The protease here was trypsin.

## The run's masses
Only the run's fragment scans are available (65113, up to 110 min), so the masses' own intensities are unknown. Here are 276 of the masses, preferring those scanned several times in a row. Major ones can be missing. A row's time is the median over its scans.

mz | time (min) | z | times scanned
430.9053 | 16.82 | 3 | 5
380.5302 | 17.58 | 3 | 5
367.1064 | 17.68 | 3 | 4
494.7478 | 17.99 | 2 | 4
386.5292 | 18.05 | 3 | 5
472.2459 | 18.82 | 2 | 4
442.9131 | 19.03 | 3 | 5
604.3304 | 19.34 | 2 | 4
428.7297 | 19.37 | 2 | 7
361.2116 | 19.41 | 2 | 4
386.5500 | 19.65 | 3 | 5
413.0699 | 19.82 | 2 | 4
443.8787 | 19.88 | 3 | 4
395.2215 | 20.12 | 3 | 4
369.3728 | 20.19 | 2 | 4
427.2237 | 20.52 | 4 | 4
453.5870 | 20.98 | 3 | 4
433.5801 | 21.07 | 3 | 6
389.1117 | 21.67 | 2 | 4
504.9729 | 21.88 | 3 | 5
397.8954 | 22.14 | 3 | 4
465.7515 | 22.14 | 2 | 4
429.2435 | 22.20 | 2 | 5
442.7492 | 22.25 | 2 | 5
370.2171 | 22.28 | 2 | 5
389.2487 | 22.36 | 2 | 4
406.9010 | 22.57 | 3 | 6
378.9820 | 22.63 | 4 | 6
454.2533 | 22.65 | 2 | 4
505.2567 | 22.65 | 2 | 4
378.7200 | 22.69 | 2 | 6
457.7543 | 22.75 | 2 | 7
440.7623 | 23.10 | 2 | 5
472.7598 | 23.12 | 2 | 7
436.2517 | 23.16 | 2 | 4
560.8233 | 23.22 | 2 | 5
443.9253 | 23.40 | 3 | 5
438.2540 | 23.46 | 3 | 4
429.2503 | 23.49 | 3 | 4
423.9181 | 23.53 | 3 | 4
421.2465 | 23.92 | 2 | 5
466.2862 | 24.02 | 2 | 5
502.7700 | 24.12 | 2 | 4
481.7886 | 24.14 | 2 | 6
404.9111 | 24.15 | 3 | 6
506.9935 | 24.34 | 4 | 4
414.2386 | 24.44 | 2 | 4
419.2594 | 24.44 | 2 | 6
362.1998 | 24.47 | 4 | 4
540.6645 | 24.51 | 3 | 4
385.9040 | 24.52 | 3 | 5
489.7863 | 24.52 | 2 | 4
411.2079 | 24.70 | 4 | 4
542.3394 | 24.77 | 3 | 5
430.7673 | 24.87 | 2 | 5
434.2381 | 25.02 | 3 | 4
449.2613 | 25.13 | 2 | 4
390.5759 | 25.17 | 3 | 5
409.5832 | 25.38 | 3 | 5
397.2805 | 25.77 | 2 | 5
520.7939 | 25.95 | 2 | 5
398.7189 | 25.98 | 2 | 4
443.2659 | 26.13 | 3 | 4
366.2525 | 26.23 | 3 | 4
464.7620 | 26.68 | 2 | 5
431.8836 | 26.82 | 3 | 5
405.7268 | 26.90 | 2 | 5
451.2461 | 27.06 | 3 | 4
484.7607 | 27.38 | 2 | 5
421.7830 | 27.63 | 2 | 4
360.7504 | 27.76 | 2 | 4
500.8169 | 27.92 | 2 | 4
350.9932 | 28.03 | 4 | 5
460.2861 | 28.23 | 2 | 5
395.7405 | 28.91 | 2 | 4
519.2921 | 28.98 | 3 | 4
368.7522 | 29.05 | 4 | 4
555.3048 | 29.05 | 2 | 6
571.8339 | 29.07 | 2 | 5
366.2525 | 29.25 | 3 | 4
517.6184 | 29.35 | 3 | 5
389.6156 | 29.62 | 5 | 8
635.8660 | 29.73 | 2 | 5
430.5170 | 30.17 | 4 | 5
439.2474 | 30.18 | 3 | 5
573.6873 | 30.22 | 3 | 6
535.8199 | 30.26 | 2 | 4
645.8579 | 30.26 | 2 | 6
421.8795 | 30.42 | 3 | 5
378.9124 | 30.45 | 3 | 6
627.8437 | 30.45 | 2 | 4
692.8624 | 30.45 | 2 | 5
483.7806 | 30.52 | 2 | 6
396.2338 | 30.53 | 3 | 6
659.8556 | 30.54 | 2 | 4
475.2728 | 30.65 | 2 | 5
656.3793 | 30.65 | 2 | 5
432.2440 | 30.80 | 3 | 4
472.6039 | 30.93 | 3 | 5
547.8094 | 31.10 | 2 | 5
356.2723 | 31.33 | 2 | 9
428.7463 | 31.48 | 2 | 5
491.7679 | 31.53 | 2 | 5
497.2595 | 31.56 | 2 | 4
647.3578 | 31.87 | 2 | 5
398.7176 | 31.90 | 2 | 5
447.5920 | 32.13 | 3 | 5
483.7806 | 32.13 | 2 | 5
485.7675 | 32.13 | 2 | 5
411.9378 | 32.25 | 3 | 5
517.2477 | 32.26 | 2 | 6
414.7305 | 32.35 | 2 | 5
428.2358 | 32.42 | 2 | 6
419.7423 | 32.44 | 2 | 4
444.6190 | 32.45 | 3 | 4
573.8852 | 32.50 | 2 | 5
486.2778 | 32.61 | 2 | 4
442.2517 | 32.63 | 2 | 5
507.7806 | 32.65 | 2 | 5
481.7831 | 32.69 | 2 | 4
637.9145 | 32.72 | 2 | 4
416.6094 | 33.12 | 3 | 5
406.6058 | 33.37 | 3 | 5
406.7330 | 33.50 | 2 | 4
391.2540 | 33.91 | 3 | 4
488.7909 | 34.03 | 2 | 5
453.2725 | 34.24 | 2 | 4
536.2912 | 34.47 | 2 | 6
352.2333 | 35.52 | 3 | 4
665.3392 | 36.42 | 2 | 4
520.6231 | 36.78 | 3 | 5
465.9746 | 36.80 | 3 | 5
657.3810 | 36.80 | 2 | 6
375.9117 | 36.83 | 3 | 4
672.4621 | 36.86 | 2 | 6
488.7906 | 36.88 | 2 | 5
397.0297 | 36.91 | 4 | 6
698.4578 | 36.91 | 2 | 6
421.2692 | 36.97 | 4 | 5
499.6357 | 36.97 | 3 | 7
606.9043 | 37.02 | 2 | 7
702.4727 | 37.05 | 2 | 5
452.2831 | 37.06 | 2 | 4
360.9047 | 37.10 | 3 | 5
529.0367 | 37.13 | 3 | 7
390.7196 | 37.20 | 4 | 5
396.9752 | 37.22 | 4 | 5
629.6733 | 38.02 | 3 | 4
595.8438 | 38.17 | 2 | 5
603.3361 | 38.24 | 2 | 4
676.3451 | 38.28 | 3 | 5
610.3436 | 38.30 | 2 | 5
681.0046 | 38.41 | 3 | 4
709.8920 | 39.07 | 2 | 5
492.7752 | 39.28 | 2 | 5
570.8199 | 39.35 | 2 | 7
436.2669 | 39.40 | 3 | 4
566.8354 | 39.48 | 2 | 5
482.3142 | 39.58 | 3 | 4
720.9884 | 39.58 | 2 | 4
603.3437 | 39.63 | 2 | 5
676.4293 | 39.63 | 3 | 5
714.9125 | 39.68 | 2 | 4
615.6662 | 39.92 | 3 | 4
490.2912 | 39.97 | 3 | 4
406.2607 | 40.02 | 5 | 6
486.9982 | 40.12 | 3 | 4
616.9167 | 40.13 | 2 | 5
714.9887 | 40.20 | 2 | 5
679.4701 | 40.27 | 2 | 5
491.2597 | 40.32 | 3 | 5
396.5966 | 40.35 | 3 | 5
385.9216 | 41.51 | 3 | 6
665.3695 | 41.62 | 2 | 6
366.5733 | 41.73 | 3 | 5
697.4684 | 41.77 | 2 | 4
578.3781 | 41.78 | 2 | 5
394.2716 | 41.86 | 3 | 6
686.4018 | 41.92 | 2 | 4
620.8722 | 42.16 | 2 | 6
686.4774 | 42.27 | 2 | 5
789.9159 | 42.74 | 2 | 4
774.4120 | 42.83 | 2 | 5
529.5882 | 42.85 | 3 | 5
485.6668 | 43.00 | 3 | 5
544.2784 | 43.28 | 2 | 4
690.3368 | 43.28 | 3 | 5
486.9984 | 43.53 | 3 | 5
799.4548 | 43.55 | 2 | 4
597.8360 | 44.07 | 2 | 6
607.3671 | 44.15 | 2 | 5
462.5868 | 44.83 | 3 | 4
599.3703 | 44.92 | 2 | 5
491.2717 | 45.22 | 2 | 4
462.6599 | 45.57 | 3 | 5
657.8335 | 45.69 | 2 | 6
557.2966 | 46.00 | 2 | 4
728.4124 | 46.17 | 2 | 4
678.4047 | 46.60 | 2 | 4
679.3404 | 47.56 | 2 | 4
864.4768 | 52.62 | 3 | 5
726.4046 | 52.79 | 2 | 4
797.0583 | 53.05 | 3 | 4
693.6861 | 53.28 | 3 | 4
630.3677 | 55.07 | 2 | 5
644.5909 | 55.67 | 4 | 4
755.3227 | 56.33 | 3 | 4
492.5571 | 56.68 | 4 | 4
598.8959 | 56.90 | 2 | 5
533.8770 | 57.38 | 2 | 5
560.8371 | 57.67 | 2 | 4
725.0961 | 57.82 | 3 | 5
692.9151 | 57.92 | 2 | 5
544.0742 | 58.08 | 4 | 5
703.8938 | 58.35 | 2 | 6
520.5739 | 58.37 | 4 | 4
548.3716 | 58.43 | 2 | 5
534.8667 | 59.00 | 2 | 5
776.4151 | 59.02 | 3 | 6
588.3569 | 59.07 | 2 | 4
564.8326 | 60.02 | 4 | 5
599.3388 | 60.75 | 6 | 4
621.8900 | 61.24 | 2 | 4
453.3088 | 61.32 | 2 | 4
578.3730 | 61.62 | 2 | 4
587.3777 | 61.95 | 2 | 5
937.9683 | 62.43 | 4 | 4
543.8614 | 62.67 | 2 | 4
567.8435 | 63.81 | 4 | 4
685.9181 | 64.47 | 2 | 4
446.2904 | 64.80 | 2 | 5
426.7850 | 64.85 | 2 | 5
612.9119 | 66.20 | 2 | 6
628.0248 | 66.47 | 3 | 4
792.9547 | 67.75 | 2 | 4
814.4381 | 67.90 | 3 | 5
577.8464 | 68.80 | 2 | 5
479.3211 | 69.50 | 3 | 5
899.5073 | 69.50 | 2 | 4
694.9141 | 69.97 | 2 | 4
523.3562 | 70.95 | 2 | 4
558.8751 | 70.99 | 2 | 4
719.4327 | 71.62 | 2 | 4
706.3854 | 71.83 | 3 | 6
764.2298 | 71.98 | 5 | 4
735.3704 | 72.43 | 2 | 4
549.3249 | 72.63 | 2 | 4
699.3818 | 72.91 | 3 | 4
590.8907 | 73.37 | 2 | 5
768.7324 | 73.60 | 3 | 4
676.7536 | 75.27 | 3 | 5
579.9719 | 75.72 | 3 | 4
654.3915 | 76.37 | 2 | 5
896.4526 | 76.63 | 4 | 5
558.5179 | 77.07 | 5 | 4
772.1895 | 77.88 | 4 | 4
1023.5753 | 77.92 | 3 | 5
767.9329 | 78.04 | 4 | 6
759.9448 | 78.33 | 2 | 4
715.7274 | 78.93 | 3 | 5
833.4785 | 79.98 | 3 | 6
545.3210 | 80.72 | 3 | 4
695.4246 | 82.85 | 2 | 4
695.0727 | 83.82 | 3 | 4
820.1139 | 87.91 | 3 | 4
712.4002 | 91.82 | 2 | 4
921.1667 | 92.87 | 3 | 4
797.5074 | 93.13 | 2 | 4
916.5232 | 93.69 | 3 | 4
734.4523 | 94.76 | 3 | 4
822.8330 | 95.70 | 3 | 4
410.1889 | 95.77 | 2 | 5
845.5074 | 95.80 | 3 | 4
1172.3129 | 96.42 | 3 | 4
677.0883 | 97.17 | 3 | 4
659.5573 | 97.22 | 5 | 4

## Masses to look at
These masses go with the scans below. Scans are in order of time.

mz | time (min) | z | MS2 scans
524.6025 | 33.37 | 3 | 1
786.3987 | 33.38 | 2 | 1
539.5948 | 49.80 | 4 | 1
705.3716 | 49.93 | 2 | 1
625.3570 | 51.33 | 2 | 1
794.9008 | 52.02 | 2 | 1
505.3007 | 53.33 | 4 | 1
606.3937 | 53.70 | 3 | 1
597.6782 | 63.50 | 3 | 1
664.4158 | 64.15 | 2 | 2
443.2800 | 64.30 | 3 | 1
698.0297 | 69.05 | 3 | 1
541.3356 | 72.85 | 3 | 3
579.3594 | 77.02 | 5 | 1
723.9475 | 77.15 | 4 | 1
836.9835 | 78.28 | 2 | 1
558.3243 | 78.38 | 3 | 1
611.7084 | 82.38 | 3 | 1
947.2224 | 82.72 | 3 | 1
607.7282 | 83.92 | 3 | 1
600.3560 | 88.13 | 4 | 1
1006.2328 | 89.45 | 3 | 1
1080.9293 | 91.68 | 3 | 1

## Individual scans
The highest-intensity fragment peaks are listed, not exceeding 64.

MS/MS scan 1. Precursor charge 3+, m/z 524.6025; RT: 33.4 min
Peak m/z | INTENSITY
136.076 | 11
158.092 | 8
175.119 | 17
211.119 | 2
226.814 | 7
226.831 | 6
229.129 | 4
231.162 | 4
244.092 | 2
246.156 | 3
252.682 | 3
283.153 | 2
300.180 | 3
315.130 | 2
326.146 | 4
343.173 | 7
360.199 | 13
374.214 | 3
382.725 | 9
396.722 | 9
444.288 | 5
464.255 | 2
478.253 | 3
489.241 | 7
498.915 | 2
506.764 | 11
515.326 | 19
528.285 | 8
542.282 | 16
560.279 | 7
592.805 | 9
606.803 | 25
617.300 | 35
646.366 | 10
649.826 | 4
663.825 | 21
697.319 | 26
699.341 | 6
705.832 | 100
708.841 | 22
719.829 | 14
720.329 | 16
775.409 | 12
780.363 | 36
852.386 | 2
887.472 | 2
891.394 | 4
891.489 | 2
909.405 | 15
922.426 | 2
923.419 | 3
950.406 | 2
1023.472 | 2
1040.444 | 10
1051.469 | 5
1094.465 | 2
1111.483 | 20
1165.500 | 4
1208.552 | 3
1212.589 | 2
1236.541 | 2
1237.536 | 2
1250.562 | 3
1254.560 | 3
Interpretation: [+304.2071]-RAMEYGAENAR
Estimated confidence: high, 99%
Ions assigned:
mz,ion
780.363,y7
617.300,y6
606.803,b8^2
663.825,b9^2
1111.483,y10
515.326,b2-17
175.119,y1
542.282,b7^2
909.405,y8
360.199,y3
775.409,b4-17
136.076,immonium Y
506.764,b6^2
1040.444,y9
646.366,b3-17
396.722,b4^2
158.092,y1-17
560.279,y5
489.241,y4
343.173,y3-17
699.341,b10^2
229.129,y2-17
231.162,b1^2
891.394,y8-18
246.156,y2
478.253,b5^2
244.092,int(EN)
1212.589,b8
1094.465,y10-17
315.130,int(AEN)

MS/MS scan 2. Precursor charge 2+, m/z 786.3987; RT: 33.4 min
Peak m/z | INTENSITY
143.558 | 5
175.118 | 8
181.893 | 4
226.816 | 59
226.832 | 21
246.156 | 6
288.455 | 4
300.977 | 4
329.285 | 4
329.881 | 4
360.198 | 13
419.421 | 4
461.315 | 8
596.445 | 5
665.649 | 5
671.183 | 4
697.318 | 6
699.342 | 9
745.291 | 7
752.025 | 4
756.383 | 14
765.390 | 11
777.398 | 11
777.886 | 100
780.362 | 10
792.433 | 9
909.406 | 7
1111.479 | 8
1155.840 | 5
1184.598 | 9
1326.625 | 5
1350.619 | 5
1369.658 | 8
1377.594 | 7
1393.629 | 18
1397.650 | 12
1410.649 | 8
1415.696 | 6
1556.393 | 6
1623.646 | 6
Same neutral mass as scan 1, in a different charge state and at about the same time. Recurring here: scan 1's b10^2, y1, y2, y3, y7, y8 and y10.
Interpretation: [+304.2071]-RAMEYGAENAR
Estimated confidence: high, 99%
Ions assigned:
mz,ion
777.886,parent-17^2
360.198,y3
777.398,parent-18^2
780.362,y7
792.433,b4
699.342,b10^2
175.118,y1
1111.479,y10
461.315,b1
909.406,y8
246.156,y2

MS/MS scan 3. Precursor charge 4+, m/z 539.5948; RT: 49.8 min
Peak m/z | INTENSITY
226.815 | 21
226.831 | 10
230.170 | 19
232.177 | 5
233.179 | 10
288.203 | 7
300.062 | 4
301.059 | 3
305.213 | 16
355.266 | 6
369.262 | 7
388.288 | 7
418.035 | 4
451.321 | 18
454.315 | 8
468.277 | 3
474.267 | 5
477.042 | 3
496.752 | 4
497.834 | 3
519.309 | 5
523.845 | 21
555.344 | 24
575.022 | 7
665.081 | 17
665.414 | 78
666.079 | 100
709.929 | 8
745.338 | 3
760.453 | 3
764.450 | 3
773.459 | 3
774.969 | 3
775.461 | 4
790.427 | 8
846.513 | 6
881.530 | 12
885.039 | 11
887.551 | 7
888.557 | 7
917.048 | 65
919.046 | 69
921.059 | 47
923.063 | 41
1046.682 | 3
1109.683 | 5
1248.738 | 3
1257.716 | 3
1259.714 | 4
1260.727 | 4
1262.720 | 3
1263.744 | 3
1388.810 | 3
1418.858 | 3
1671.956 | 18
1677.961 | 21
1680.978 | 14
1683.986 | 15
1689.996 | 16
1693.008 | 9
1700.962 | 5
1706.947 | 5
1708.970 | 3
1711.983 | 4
Interpretation: [+304.2071]-K[+304.2071]GLSDYK[+304.2071]K[+304.2071]
Estimated confidence: fairly high, 90%
Ions assigned:
mz,ion
555.344,b5^2
523.845,y3^2
451.321,y1
305.213,whole tag
709.929,y7^2
454.315,b3^2
369.262,b1^2
1109.683,b5
1418.858,y7
497.834,b4^2
1046.682,y3
1248.738,y5

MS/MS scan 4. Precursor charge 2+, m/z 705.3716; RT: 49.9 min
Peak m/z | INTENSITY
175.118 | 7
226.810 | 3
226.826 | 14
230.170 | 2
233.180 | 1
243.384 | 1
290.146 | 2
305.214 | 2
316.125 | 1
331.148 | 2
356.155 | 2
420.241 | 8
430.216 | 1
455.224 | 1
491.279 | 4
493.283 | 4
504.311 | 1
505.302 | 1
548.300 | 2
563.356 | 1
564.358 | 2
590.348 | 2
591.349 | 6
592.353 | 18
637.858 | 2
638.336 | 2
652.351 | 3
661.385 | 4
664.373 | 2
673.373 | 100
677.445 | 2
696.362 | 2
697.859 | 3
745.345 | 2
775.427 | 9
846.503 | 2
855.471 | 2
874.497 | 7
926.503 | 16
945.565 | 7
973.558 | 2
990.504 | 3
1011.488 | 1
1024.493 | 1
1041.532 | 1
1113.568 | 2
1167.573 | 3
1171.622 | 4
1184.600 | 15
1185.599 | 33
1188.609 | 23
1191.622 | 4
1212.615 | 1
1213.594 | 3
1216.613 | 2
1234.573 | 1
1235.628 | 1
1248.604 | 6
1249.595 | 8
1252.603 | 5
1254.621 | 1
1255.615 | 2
Interpretation: [+304.2071]-DAGLNVVM[+15.9949]DR
Estimated confidence: fairly high, 90%
Ions assigned:
mz,ion
673.373,parent-64^2
926.503,y9-64
775.427,b5
420.241,b1
874.497,b6
175.118,y1
945.565,a7
491.279,b2
1171.622,b9-64
661.385,b4
990.504,y9
548.300,b3
305.214,whole tag
855.471,y8-64
696.362,parent-18^2
290.146,y2
846.503,a6
973.558,b7
1235.628,b9

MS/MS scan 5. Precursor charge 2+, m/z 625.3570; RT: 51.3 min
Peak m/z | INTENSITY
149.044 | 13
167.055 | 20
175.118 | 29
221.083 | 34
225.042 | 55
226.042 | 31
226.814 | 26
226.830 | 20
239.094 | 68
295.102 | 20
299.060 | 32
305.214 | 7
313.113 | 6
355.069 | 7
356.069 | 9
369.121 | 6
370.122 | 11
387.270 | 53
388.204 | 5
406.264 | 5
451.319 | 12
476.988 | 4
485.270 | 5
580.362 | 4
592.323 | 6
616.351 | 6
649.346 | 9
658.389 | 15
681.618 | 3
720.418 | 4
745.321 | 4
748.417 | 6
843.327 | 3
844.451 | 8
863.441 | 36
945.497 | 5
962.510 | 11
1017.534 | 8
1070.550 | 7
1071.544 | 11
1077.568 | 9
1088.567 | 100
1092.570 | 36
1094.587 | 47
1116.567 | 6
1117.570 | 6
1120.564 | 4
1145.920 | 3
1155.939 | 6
Interpretation: [+304.2071]-TGEGVDVLR
Estimated confidence: high, 99%
Ions assigned:
mz,ion
387.270,y3
863.441,b6
175.118,y1
658.389,y6
962.510,b7
649.346,b4
844.451,y8
305.214,whole tag
616.351,parent-18^2
592.323,b3
748.417,b5
406.264,b1
485.270,y4-17
720.418,a5

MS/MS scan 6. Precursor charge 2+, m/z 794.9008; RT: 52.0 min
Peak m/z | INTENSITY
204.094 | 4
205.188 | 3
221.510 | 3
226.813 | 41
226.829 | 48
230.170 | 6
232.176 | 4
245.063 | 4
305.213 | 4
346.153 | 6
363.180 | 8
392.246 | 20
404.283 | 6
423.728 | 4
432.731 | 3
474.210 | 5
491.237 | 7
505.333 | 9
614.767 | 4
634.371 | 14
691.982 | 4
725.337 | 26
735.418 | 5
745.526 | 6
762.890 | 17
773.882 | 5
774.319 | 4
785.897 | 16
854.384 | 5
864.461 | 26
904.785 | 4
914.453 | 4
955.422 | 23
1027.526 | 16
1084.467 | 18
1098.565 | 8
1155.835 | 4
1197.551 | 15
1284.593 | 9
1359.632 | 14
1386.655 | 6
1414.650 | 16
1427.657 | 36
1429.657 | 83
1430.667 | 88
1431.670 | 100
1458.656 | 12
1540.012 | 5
Interpretation: [+304.2071]-SIETEYAQGMR
Estimated confidence: high, 99%
Ions assigned:
mz,ion
864.461,b5
725.337,y6
955.422,y8
392.246,b1
1084.467,y9
785.897,parent-18^2
1027.526,b6
1197.551,y10
634.371,b3
505.333,b2
363.180,y3
1098.565,b7
491.237,y4
346.153,y3-17
474.210,y4-17
854.384,y7
735.418,b4
305.213,whole tag

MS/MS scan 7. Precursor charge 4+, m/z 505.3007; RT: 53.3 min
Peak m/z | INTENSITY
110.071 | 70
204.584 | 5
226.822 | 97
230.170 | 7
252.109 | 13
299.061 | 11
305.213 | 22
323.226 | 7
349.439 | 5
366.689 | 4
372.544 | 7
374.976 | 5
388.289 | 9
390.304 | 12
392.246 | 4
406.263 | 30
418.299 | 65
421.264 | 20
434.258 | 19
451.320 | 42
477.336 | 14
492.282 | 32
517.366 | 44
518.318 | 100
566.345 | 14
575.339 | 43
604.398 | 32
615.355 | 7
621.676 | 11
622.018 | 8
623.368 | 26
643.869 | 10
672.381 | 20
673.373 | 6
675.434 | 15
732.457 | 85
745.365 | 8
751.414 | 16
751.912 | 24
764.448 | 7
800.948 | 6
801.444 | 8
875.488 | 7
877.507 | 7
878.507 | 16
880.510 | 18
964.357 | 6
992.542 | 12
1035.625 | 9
Interpretation: [+304.2071]-LVSAGHNPMSIK[+304.2071]R
Estimated confidence: high, 99%
Ions assigned:
mz,ion
518.318,y6^2
732.457,b5
110.071,immonium H
418.299,b1
517.366,b2
575.339,y7^2
604.398,b3
492.282,b7^2
751.912,y11^2+i
305.213,whole tag
672.381,y9^2
751.414,y11^2
675.434,b4
252.109,int(HN)
390.304,a1
643.869,y8^2
1035.625,y6
801.444,y12^2+i
615.355,b12^3
800.948,y12^2

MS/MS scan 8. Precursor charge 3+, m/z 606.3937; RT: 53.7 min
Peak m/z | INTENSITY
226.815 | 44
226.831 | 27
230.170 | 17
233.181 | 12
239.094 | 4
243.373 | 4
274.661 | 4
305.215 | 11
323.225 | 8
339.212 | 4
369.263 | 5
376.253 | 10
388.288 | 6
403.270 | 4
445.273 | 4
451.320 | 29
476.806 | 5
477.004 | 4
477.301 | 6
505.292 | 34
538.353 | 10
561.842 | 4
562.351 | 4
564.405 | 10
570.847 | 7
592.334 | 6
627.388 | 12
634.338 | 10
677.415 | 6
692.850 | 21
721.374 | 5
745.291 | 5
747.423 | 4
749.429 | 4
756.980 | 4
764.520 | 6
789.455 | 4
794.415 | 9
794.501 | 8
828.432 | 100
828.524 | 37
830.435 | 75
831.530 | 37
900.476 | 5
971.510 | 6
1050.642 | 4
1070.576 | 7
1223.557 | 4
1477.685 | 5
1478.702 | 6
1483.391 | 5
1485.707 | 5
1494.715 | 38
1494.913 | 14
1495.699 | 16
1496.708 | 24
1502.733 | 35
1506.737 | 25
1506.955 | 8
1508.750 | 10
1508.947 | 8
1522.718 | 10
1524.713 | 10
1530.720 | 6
Interpretation: [+304.2071]-K[+304.2071]TNTSLLK[+304.2071]
Estimated confidence: fairly high, 85%
Ions assigned:
mz,ion
451.320,y1
627.388,b6^2
305.215,whole tag
564.405,y2
570.847,b5^2
764.520,y4
369.263,b1^2
476.806,b3^2
561.842,b5-18^2

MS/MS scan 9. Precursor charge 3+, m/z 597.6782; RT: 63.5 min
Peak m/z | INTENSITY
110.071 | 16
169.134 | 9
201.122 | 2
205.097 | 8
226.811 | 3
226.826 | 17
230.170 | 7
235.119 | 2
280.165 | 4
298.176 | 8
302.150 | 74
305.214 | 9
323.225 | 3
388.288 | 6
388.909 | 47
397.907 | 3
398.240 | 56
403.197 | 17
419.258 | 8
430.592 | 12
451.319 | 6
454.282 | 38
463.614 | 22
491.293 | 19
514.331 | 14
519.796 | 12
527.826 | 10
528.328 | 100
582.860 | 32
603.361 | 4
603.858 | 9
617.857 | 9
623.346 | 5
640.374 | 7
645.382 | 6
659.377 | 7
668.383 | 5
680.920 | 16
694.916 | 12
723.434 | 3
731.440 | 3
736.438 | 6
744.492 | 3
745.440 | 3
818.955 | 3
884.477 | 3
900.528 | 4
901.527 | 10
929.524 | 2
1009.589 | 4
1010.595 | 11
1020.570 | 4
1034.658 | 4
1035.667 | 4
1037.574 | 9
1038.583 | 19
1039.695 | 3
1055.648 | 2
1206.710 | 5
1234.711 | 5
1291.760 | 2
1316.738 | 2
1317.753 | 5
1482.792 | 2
Interpretation: [+304.2071]-NFGK[+304.2071]HPVTPW
Estimated confidence: high, 99%
Ions assigned:
mz,ion
528.328,b4^2
302.150,y2
403.197,y3
110.071,immonium H
694.916,b7^2
305.214,whole tag
298.176,int(PVT)
205.097,y1
419.258,b1
645.382,b6^2
736.438,b8-18^2
623.346,b3
280.165,int(PVT-18)
745.440,b8^2
1055.648,b4

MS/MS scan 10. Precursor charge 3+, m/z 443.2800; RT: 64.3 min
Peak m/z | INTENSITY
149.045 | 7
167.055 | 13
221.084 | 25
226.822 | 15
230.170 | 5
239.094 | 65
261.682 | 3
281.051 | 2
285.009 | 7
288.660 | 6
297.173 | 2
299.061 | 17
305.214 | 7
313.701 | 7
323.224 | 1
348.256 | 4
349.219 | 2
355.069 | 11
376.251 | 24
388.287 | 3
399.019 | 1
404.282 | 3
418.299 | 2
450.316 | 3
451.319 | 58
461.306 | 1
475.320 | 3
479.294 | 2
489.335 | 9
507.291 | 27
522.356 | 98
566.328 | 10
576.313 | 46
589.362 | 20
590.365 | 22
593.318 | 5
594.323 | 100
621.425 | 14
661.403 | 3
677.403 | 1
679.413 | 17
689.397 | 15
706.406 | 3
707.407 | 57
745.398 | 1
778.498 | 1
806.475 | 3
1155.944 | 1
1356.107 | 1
Interpretation: [+304.2071]-AMSLVAK[+304.2071]
Estimated confidence: fairly high, 95%
Ions assigned:
mz,ion
594.323,b3
522.356,y2
451.319,y1
707.407,b4
576.313,b3-18
507.291,b2
376.251,b1
679.413,a4
689.397,b4-18
621.425,y3
566.328,a3
305.214,whole tag
348.256,a1
806.475,b5
261.682,y2^2
479.294,a2

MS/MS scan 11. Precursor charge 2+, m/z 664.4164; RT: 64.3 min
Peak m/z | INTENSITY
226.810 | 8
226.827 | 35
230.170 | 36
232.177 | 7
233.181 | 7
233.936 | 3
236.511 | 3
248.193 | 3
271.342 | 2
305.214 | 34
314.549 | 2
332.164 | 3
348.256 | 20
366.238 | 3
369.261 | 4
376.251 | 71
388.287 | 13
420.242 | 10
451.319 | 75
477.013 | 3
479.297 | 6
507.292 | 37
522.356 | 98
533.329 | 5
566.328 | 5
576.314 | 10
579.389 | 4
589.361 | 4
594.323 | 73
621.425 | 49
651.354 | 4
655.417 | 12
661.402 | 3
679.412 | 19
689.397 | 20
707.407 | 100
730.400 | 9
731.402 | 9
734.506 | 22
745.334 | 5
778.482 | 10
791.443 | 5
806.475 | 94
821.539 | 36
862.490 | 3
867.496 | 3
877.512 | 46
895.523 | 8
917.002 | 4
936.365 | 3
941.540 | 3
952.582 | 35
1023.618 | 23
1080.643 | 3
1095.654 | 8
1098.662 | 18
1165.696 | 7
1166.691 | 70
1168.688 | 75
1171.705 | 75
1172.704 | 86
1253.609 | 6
Same neutral mass as scan 10, at another charge and at about the same time. Shared peaks include scan 10's b1, b2, b3, b4, b5, y1, y2 and y3.
Interpretation: [+304.2071]-AMSLVAK[+304.2071]
Estimated confidence: high, 99%
Ions assigned:
mz,ion
707.407,b4
522.356,y2
806.475,b5
451.319,y1
594.323,b3
376.251,b1
621.425,y3
877.512,b6
507.292,b2
821.539,y5
952.582,y6
305.214,whole tag
734.506,y4
689.397,b4-18
348.256,a1
679.412,a4
655.417,parent-18^2
778.482,a5
576.314,b3-18
479.297,a2
566.328,a3
332.164,int(MSL)

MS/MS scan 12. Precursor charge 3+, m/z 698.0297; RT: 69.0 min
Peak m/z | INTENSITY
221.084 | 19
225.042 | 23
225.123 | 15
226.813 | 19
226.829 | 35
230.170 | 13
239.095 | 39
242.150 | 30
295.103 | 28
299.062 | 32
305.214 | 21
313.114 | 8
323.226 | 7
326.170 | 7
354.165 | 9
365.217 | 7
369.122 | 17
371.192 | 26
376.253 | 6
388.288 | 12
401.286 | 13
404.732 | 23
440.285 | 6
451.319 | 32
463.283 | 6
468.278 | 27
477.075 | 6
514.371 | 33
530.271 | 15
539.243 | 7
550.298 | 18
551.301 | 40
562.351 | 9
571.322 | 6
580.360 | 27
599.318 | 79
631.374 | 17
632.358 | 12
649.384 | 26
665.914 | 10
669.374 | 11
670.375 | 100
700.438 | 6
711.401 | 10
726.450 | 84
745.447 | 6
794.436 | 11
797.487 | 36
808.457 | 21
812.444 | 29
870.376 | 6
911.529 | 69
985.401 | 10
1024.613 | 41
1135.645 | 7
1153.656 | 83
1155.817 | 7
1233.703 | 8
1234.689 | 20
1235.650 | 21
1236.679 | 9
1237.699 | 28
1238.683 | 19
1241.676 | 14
Interpretation: [+304.2071]-ASVSYLEDDPMEK[+304.2071]
Estimated confidence: high, 99%
Ions assigned:
mz,ion
451.319,y1
812.444,b5
580.360,y2
649.384,b4
404.732,y4^2
808.457,y4
305.214,whole tag
631.374,b4-18
794.436,b5-18
711.401,y3
562.351,b3
376.253,b1
463.283,b2

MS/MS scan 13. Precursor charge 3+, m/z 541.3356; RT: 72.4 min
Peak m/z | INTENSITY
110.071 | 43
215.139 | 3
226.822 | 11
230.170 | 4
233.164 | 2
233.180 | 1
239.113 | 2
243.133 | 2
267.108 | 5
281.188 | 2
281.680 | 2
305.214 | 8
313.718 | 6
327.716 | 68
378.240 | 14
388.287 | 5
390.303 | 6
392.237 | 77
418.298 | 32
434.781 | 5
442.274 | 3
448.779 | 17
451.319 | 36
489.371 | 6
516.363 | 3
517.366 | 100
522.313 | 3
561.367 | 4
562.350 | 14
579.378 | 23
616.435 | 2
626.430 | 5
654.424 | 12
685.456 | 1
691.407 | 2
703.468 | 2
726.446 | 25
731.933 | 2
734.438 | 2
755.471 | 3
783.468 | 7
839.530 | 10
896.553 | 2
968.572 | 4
Interpretation: [+304.2071]-LVHELFQK[+304.2071]
Estimated confidence: high, 99%
Ions assigned:
mz,ion
517.366,b2
392.237,b4^2
327.716,b3^2
110.071,immonium H
451.319,y1
418.298,b1
726.446,y3
579.378,y2
448.779,b5^2
562.350,y2-17
654.424,b3
839.530,y4
305.214,whole tag
783.468,b4
390.303,a1
489.371,a2
626.430,a3
267.108,int(HE)
561.367,y2-18
968.572,y5
215.139,int(EL-28)
755.471,a4
522.313,b6^2
896.553,b5
243.133,int(EL)
281.680,y2-17^2
239.113,int(HE-28)

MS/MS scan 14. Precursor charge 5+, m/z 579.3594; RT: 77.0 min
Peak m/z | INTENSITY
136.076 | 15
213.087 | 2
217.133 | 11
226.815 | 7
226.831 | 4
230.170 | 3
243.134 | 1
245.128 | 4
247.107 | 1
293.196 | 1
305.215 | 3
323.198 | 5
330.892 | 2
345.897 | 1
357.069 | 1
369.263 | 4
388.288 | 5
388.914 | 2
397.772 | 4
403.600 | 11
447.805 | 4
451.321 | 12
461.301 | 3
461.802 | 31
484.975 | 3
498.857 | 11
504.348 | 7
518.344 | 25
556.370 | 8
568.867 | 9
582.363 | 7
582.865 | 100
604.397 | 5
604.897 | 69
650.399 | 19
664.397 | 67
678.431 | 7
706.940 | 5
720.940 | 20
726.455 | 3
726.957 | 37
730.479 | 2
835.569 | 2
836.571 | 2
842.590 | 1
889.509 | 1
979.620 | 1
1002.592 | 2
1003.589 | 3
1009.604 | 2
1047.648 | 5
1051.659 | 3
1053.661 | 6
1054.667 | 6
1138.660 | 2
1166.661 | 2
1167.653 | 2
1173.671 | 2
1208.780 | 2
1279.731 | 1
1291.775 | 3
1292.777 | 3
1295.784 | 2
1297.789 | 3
Interpretation: [+304.2071]-K[+304.2071]GQIEYIPFPDK[+304.2071]LK[+304.2071]
Estimated confidence: high, 99%
Ions assigned:
mz,ion
582.865,b5^2
604.897,y5^2
664.397,b6^2
726.957,y7^2
461.802,b3^2
518.344,b4^2
720.940,b7^2
136.076,immonium Y
451.321,y1
217.133,int(PF-28)
498.857,y3^2
403.600,y5^3
556.370,y4^2
678.431,y6^2
369.263,b1^2
245.128,int(PF)
397.772,b2^2
305.215,whole tag
484.975,y7^3
1002.592,int(PFPDK[+304.2071]L)
1208.780,y5
213.087,int(PD)
889.509,int(PFPDK[+304.2071])
243.134,int(IE)

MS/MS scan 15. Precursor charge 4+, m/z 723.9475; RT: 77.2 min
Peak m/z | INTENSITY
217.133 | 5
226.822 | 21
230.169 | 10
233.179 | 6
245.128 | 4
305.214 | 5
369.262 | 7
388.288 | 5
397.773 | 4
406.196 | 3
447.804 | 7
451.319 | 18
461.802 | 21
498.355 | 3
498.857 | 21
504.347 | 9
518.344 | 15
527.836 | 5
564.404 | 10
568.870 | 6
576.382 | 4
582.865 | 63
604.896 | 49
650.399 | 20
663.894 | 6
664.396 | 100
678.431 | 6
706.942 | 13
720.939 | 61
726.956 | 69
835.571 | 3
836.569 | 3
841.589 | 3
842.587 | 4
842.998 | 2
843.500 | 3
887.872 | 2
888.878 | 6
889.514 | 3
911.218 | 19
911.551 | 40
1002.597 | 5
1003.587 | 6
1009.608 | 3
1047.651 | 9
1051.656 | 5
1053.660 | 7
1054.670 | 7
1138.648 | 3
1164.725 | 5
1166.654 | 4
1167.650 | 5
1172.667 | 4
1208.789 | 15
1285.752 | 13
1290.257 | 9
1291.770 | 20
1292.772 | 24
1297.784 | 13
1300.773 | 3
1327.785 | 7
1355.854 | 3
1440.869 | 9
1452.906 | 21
Same neutral mass as scan 14, at another charge and at about the same time. Shared peaks include that scan's b6^2, b7^2, y1, y3^2, y5, y5^2, y6^2 and y7^2.
Interpretation: [+304.2071]-K[+304.2071]GQIEYIPFPDK[+304.2071]LK[+304.2071]
Estimated confidence: high, 99%
Ions assigned:
mz,ion
664.396,b6^2
726.956,y7^2
582.865,b5^2
720.939,b7^2
604.896,y5^2
461.802,b3^2
1452.906,y7
498.857,y3^2
451.319,y1
518.344,b4^2
1208.789,y5
564.404,y2
1440.869,b7
1327.785,b6
369.262,b1^2
678.431,y6^2
305.214,whole tag
217.133,int(PF-28)
1002.597,int(PFPDK[+304.2071]L)
1164.725,b5
397.773,b2^2
245.128,int(PF)
889.514,int(PFPDK[+304.2071])
843.500,b9^2+i
1355.854,y6
406.196,int(IEY)
842.998,b9^2

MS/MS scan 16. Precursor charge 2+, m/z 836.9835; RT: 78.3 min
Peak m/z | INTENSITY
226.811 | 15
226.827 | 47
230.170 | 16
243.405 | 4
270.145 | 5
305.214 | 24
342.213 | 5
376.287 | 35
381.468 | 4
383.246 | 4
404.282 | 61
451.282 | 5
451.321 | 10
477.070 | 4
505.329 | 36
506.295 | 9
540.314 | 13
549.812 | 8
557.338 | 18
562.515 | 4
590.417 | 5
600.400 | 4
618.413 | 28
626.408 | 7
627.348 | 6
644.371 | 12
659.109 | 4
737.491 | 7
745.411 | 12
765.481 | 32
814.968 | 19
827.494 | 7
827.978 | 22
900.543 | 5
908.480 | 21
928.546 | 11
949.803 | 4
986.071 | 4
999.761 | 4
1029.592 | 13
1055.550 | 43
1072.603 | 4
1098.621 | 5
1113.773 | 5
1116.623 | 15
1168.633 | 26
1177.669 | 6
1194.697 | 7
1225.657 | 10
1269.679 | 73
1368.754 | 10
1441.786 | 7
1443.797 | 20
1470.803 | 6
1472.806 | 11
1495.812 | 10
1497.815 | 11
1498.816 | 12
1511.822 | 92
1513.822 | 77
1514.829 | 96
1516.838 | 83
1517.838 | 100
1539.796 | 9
Interpretation: [+304.2071]-VTIFYTSPTAIR
Estimated confidence: high, 99%
Ions assigned:
mz,ion
1269.679,y11
404.282,b1
1055.550,y9
505.329,b2
376.287,a1
765.481,b4
618.413,b3
1168.633,y10
305.214,whole tag
827.978,parent-18^2
908.480,y8
557.338,y5
1116.623,b7
540.314,y5-17
1029.592,b6
644.371,y6
745.411,y7
928.546,b5
737.491,a4
627.348,y6-17
270.145,int(PTA)
590.417,a3
1098.621,b7-18
342.213,y3-17
900.543,a5
600.400,b3-18

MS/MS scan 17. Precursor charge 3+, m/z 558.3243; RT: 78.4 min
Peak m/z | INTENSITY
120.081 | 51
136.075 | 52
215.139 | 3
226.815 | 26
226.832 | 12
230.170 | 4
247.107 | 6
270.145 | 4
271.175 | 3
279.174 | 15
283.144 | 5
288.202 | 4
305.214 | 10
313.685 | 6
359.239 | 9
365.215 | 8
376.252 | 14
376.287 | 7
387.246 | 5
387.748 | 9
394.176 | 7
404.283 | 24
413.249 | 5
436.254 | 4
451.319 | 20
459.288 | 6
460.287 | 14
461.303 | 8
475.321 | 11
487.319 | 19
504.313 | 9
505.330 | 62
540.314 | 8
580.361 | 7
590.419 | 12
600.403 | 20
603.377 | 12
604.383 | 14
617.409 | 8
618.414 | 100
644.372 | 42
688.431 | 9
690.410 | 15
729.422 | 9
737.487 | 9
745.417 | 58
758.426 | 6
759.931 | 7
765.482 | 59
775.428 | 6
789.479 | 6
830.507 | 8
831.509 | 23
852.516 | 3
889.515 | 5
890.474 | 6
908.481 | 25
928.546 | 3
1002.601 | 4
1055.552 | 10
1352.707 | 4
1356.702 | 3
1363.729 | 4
The same neutral mass as scan 16, at another charge and at about the same time. The peaks in common include that scan's b2, b3, b4, b5, y6, y7, y8 and y9.
Interpretation: [+304.2071]-VTIFYTSPTAIR
Estimated confidence: high, 99%
Ions assigned:
mz,ion
618.414,b3
505.330,b2
765.482,b4
745.417,y7
136.075,immonium Y
120.081,immonium F
644.372,y6
908.481,y8
404.283,b1
600.403,b3-18
487.319,b2-18
279.174,y5^2
460.287,y4
590.419,a3
305.214,whole tag
1055.552,y9
737.487,a4
359.239,y3
540.314,y5-17
376.287,a1
313.685,y6-18^2
890.474,y8-18
270.145,int(PTA)
288.202,y2
215.139,int(TI)
928.546,b5
271.175,y2-17

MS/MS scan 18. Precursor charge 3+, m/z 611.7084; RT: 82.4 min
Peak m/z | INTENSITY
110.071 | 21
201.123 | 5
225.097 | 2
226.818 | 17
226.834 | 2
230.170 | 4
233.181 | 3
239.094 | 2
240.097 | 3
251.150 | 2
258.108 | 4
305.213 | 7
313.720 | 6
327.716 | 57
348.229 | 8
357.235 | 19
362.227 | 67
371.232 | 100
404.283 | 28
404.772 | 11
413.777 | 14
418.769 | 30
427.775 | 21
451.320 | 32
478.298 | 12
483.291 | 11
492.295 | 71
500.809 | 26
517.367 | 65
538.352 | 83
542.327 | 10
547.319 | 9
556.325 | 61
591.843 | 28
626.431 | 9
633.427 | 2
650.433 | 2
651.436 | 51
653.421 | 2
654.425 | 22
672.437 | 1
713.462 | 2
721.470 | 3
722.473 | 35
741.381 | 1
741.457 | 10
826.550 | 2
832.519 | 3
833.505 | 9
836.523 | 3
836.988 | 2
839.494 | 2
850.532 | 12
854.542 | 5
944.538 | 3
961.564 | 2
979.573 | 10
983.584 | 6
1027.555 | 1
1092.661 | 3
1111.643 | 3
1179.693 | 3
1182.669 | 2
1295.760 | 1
Interpretation: [+304.2071]-VLHSLEQALSK[+304.2071]
Estimated confidence: high, 99%
Ions assigned:
mz,ion
371.232,b4^2
538.352,y2
492.295,b6^2
362.227,b4-18^2
517.367,b2
556.325,b7^2
327.716,b3^2
651.436,y3
722.473,y4
451.320,y1
418.769,b5-18^2
591.843,b8^2
404.283,b1
654.425,b3
427.775,b5^2
110.071,immonium H
850.532,y5
483.291,b6-18^2
741.457,b4
979.573,y6
833.505,y5-17
547.319,b7-18^2
626.431,a3
305.213,whole tag
983.584,b6
201.123,int(SL)
854.542,b5
258.108,int(EQ)
1179.693,y8
240.097,int(EQ-18)
832.519,y5-18
1092.661,y7
1111.643,b7
836.523,b5-18
961.564,y6-18
713.462,a4
633.427,y3-18
1182.669,b8
225.097,int(HS)
251.150,int(LH)
826.550,a5
1295.760,b9

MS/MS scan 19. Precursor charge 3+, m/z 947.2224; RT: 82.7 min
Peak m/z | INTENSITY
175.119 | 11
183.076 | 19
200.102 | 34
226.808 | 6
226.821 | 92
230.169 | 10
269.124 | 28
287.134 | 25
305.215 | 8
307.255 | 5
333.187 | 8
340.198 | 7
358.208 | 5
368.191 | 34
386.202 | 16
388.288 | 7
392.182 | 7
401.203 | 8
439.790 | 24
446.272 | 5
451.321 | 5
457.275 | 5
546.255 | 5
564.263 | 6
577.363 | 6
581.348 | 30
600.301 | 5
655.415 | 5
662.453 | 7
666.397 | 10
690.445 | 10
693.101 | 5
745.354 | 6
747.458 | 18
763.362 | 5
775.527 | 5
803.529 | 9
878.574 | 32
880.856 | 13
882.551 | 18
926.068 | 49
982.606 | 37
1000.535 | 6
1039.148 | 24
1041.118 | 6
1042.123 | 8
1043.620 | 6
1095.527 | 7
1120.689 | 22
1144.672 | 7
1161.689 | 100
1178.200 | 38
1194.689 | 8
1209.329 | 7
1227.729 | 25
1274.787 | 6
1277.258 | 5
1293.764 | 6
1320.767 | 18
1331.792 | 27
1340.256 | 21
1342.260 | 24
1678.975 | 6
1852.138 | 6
Interpretation: AQSVVDYLISK[+304.2071]GIPADK[+304.2071]ISAR
Estimated confidence: high, 99%
Ions assigned:
mz,ion
1161.689,y8
926.068,y12^2
1178.200,y16^2
982.606,y13^2
368.191,b4-18
200.102,b2
878.574,y5
581.348,y8^2
269.124,b3-18
1331.792,y10
287.134,b3
1227.729,y17^2
1039.148,y14^2
439.790,y5^2
1120.689,y15^2
183.076,b2-17
1320.767,y19^2
882.551,y11^2
386.202,b4
880.856,y19^3
175.119,y1
666.397,y10^2
690.445,int(ISK[+304.2071]G)
333.187,y3
401.203,int(SVVD)
305.215,whole tag
1144.672,y8-17
392.182,int(DYL)
745.354,b7-18
1274.787,y9
1678.975,b13
577.363,int(SK[+304.2071]G)
600.301,b6
446.272,y4
358.208,a4
1277.258,y18^2
763.362,b7

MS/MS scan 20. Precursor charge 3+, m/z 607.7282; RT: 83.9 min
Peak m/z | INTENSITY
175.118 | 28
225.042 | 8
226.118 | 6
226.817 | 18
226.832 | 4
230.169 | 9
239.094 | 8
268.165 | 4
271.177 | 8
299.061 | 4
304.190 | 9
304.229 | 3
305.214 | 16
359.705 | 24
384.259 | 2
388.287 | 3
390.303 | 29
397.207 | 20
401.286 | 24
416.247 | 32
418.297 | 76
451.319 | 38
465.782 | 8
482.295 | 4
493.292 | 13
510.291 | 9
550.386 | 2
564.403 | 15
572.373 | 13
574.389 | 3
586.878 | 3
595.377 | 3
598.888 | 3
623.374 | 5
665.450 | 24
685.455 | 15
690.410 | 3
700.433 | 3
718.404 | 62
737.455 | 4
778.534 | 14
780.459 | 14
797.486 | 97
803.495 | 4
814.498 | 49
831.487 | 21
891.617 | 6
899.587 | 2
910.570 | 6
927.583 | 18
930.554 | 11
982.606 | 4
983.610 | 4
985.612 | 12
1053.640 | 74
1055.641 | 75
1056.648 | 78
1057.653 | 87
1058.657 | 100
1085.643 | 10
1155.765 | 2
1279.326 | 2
Interpretation: [+304.2071]-TSPQIVLITIK[+304.2071]
Estimated confidence: high, 99%
Ions assigned:
mz,ion
718.404,b4
451.319,y1
665.450,y3
831.487,b5
305.214,whole tag
564.403,y2
778.534,y4
493.292,b2
930.554,b6
891.617,y5
803.495,a5
690.410,a4
Looks chimeric with: [+304.2071]-LPGLEILR [z=2] - y1 175.118, y3 401.286, b3 572.373, b4 685.455, y6 700.433, y7 797.486, b5 814.498, b6 927.583

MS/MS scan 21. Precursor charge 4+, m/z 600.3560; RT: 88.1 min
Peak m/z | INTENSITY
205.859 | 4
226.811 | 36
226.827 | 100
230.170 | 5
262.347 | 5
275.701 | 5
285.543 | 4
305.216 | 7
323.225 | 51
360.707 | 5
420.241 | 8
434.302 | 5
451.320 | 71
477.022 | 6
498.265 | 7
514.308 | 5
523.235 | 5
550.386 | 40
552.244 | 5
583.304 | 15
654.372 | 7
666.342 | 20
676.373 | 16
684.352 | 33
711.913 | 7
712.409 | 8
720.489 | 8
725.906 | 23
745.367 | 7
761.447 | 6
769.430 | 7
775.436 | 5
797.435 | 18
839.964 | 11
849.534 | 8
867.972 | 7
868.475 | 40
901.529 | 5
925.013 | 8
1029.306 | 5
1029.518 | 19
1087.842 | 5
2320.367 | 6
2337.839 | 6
Interpretation: not identified

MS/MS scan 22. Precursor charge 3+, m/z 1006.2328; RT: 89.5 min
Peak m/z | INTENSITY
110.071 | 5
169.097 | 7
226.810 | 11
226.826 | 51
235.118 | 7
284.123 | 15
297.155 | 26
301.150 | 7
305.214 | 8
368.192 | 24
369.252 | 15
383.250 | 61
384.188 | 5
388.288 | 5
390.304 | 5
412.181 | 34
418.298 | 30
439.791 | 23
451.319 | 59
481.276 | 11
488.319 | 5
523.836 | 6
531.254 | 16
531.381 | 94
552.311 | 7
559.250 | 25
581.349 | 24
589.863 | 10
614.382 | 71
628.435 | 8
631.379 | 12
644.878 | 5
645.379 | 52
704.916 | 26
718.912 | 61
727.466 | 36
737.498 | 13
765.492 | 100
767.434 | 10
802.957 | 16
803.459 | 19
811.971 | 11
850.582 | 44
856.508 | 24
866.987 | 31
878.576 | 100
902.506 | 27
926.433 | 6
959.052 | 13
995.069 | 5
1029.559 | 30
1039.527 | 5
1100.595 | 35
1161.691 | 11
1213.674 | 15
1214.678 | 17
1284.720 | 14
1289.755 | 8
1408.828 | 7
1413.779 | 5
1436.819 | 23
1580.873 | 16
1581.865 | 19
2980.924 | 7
Interpretation: [+304.2071]-IIHPLPAYTPGFDGWDDPLRK[+304.2071]
Estimated confidence: low, 45%
Runners-up: [+304.2071]-IIPHLPAYTPGFDGWDDPLRK[+304.2071] (very low, 5%)
Ions assigned for the leading candidate:
mz,ion
878.576,b5
765.492,b4
531.381,b2
383.250,b4^2
451.319,y1
850.582,a5
418.298,b1
439.791,b5^2
737.498,a4
305.214,whole tag
523.836,b7^2
390.304,a1
488.319,b6^2
110.071,immonium H

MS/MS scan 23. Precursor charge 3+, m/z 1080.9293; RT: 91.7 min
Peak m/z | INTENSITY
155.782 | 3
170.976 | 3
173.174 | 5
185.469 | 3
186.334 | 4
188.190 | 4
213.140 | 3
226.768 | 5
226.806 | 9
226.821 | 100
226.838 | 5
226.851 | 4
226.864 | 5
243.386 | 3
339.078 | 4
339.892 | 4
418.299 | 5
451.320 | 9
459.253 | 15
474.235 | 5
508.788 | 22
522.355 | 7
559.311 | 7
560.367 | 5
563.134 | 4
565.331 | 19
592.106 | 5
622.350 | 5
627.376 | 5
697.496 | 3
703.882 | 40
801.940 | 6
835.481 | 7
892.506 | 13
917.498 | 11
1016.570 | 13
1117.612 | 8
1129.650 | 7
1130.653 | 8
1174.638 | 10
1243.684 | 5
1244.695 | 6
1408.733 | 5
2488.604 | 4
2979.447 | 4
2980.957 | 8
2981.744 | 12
Interpretation: [+304.2071]-LAANQDVLNYLTLVAYGPQGPSEAK[+304.2071]
Estimated confidence: high, 99%
Ions assigned:
mz,ion
1016.570,b7
892.506,y6
917.498,b6
1174.638,y9
451.320,y1
1117.612,y8
1130.653,b8+i
559.311,y8^2
835.481,y5
522.355,y2
1129.650,b8
1244.695,b9+i
801.940,y13-18^2
560.367,b3
1408.733,y11
418.299,b1
1243.684,b9

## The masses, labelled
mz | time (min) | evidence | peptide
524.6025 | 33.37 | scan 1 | [+304.2071]-RAMEYGAENAR
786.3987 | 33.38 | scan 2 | [+304.2071]-RAMEYGAENAR
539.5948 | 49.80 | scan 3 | [+304.2071]-K[+304.2071]GLSDYK[+304.2071]K[+304.2071]
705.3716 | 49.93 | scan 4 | [+304.2071]-DAGLNVVM[+15.9949]DR
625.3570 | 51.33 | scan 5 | [+304.2071]-TGEGVDVLR
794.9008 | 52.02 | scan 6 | [+304.2071]-SIETEYAQGMR
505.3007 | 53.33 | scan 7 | [+304.2071]-LVSAGHNPMSIK[+304.2071]R
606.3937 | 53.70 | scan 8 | [+304.2071]-K[+304.2071]TNTSLLK[+304.2071]
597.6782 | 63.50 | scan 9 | [+304.2071]-NFGK[+304.2071]HPVTPW
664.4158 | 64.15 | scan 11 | [+304.2071]-AMSLVAK[+304.2071]
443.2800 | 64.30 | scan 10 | [+304.2071]-AMSLVAK[+304.2071]
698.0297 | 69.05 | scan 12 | [+304.2071]-ASVSYLEDDPMEK[+304.2071]
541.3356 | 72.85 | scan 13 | [+304.2071]-LVHELFQK[+304.2071]
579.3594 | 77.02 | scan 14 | [+304.2071]-K[+304.2071]GQIEYIPFPDK[+304.2071]LK[+304.2071]
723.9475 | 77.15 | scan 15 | [+304.2071]-K[+304.2071]GQIEYIPFPDK[+304.2071]LK[+304.2071]
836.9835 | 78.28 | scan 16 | [+304.2071]-VTIFYTSPTAIR
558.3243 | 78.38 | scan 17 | [+304.2071]-VTIFYTSPTAIR
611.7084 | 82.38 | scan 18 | [+304.2071]-VLHSLEQALSK[+304.2071]
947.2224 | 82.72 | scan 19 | AQSVVDYLISK[+304.2071]GIPADK[+304.2071]ISAR
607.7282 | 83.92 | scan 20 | [+304.2071]-TSPQIVLITIK[+304.2071]
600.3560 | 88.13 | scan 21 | unknown
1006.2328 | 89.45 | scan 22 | [+304.2071]-IIHPLPAYTPGFDGWDDPLRK[+304.2071] (only a guess)
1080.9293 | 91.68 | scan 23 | [+304.2071]-LAANQDVLNYLTLVAYGPQGPSEAK[+304.2071]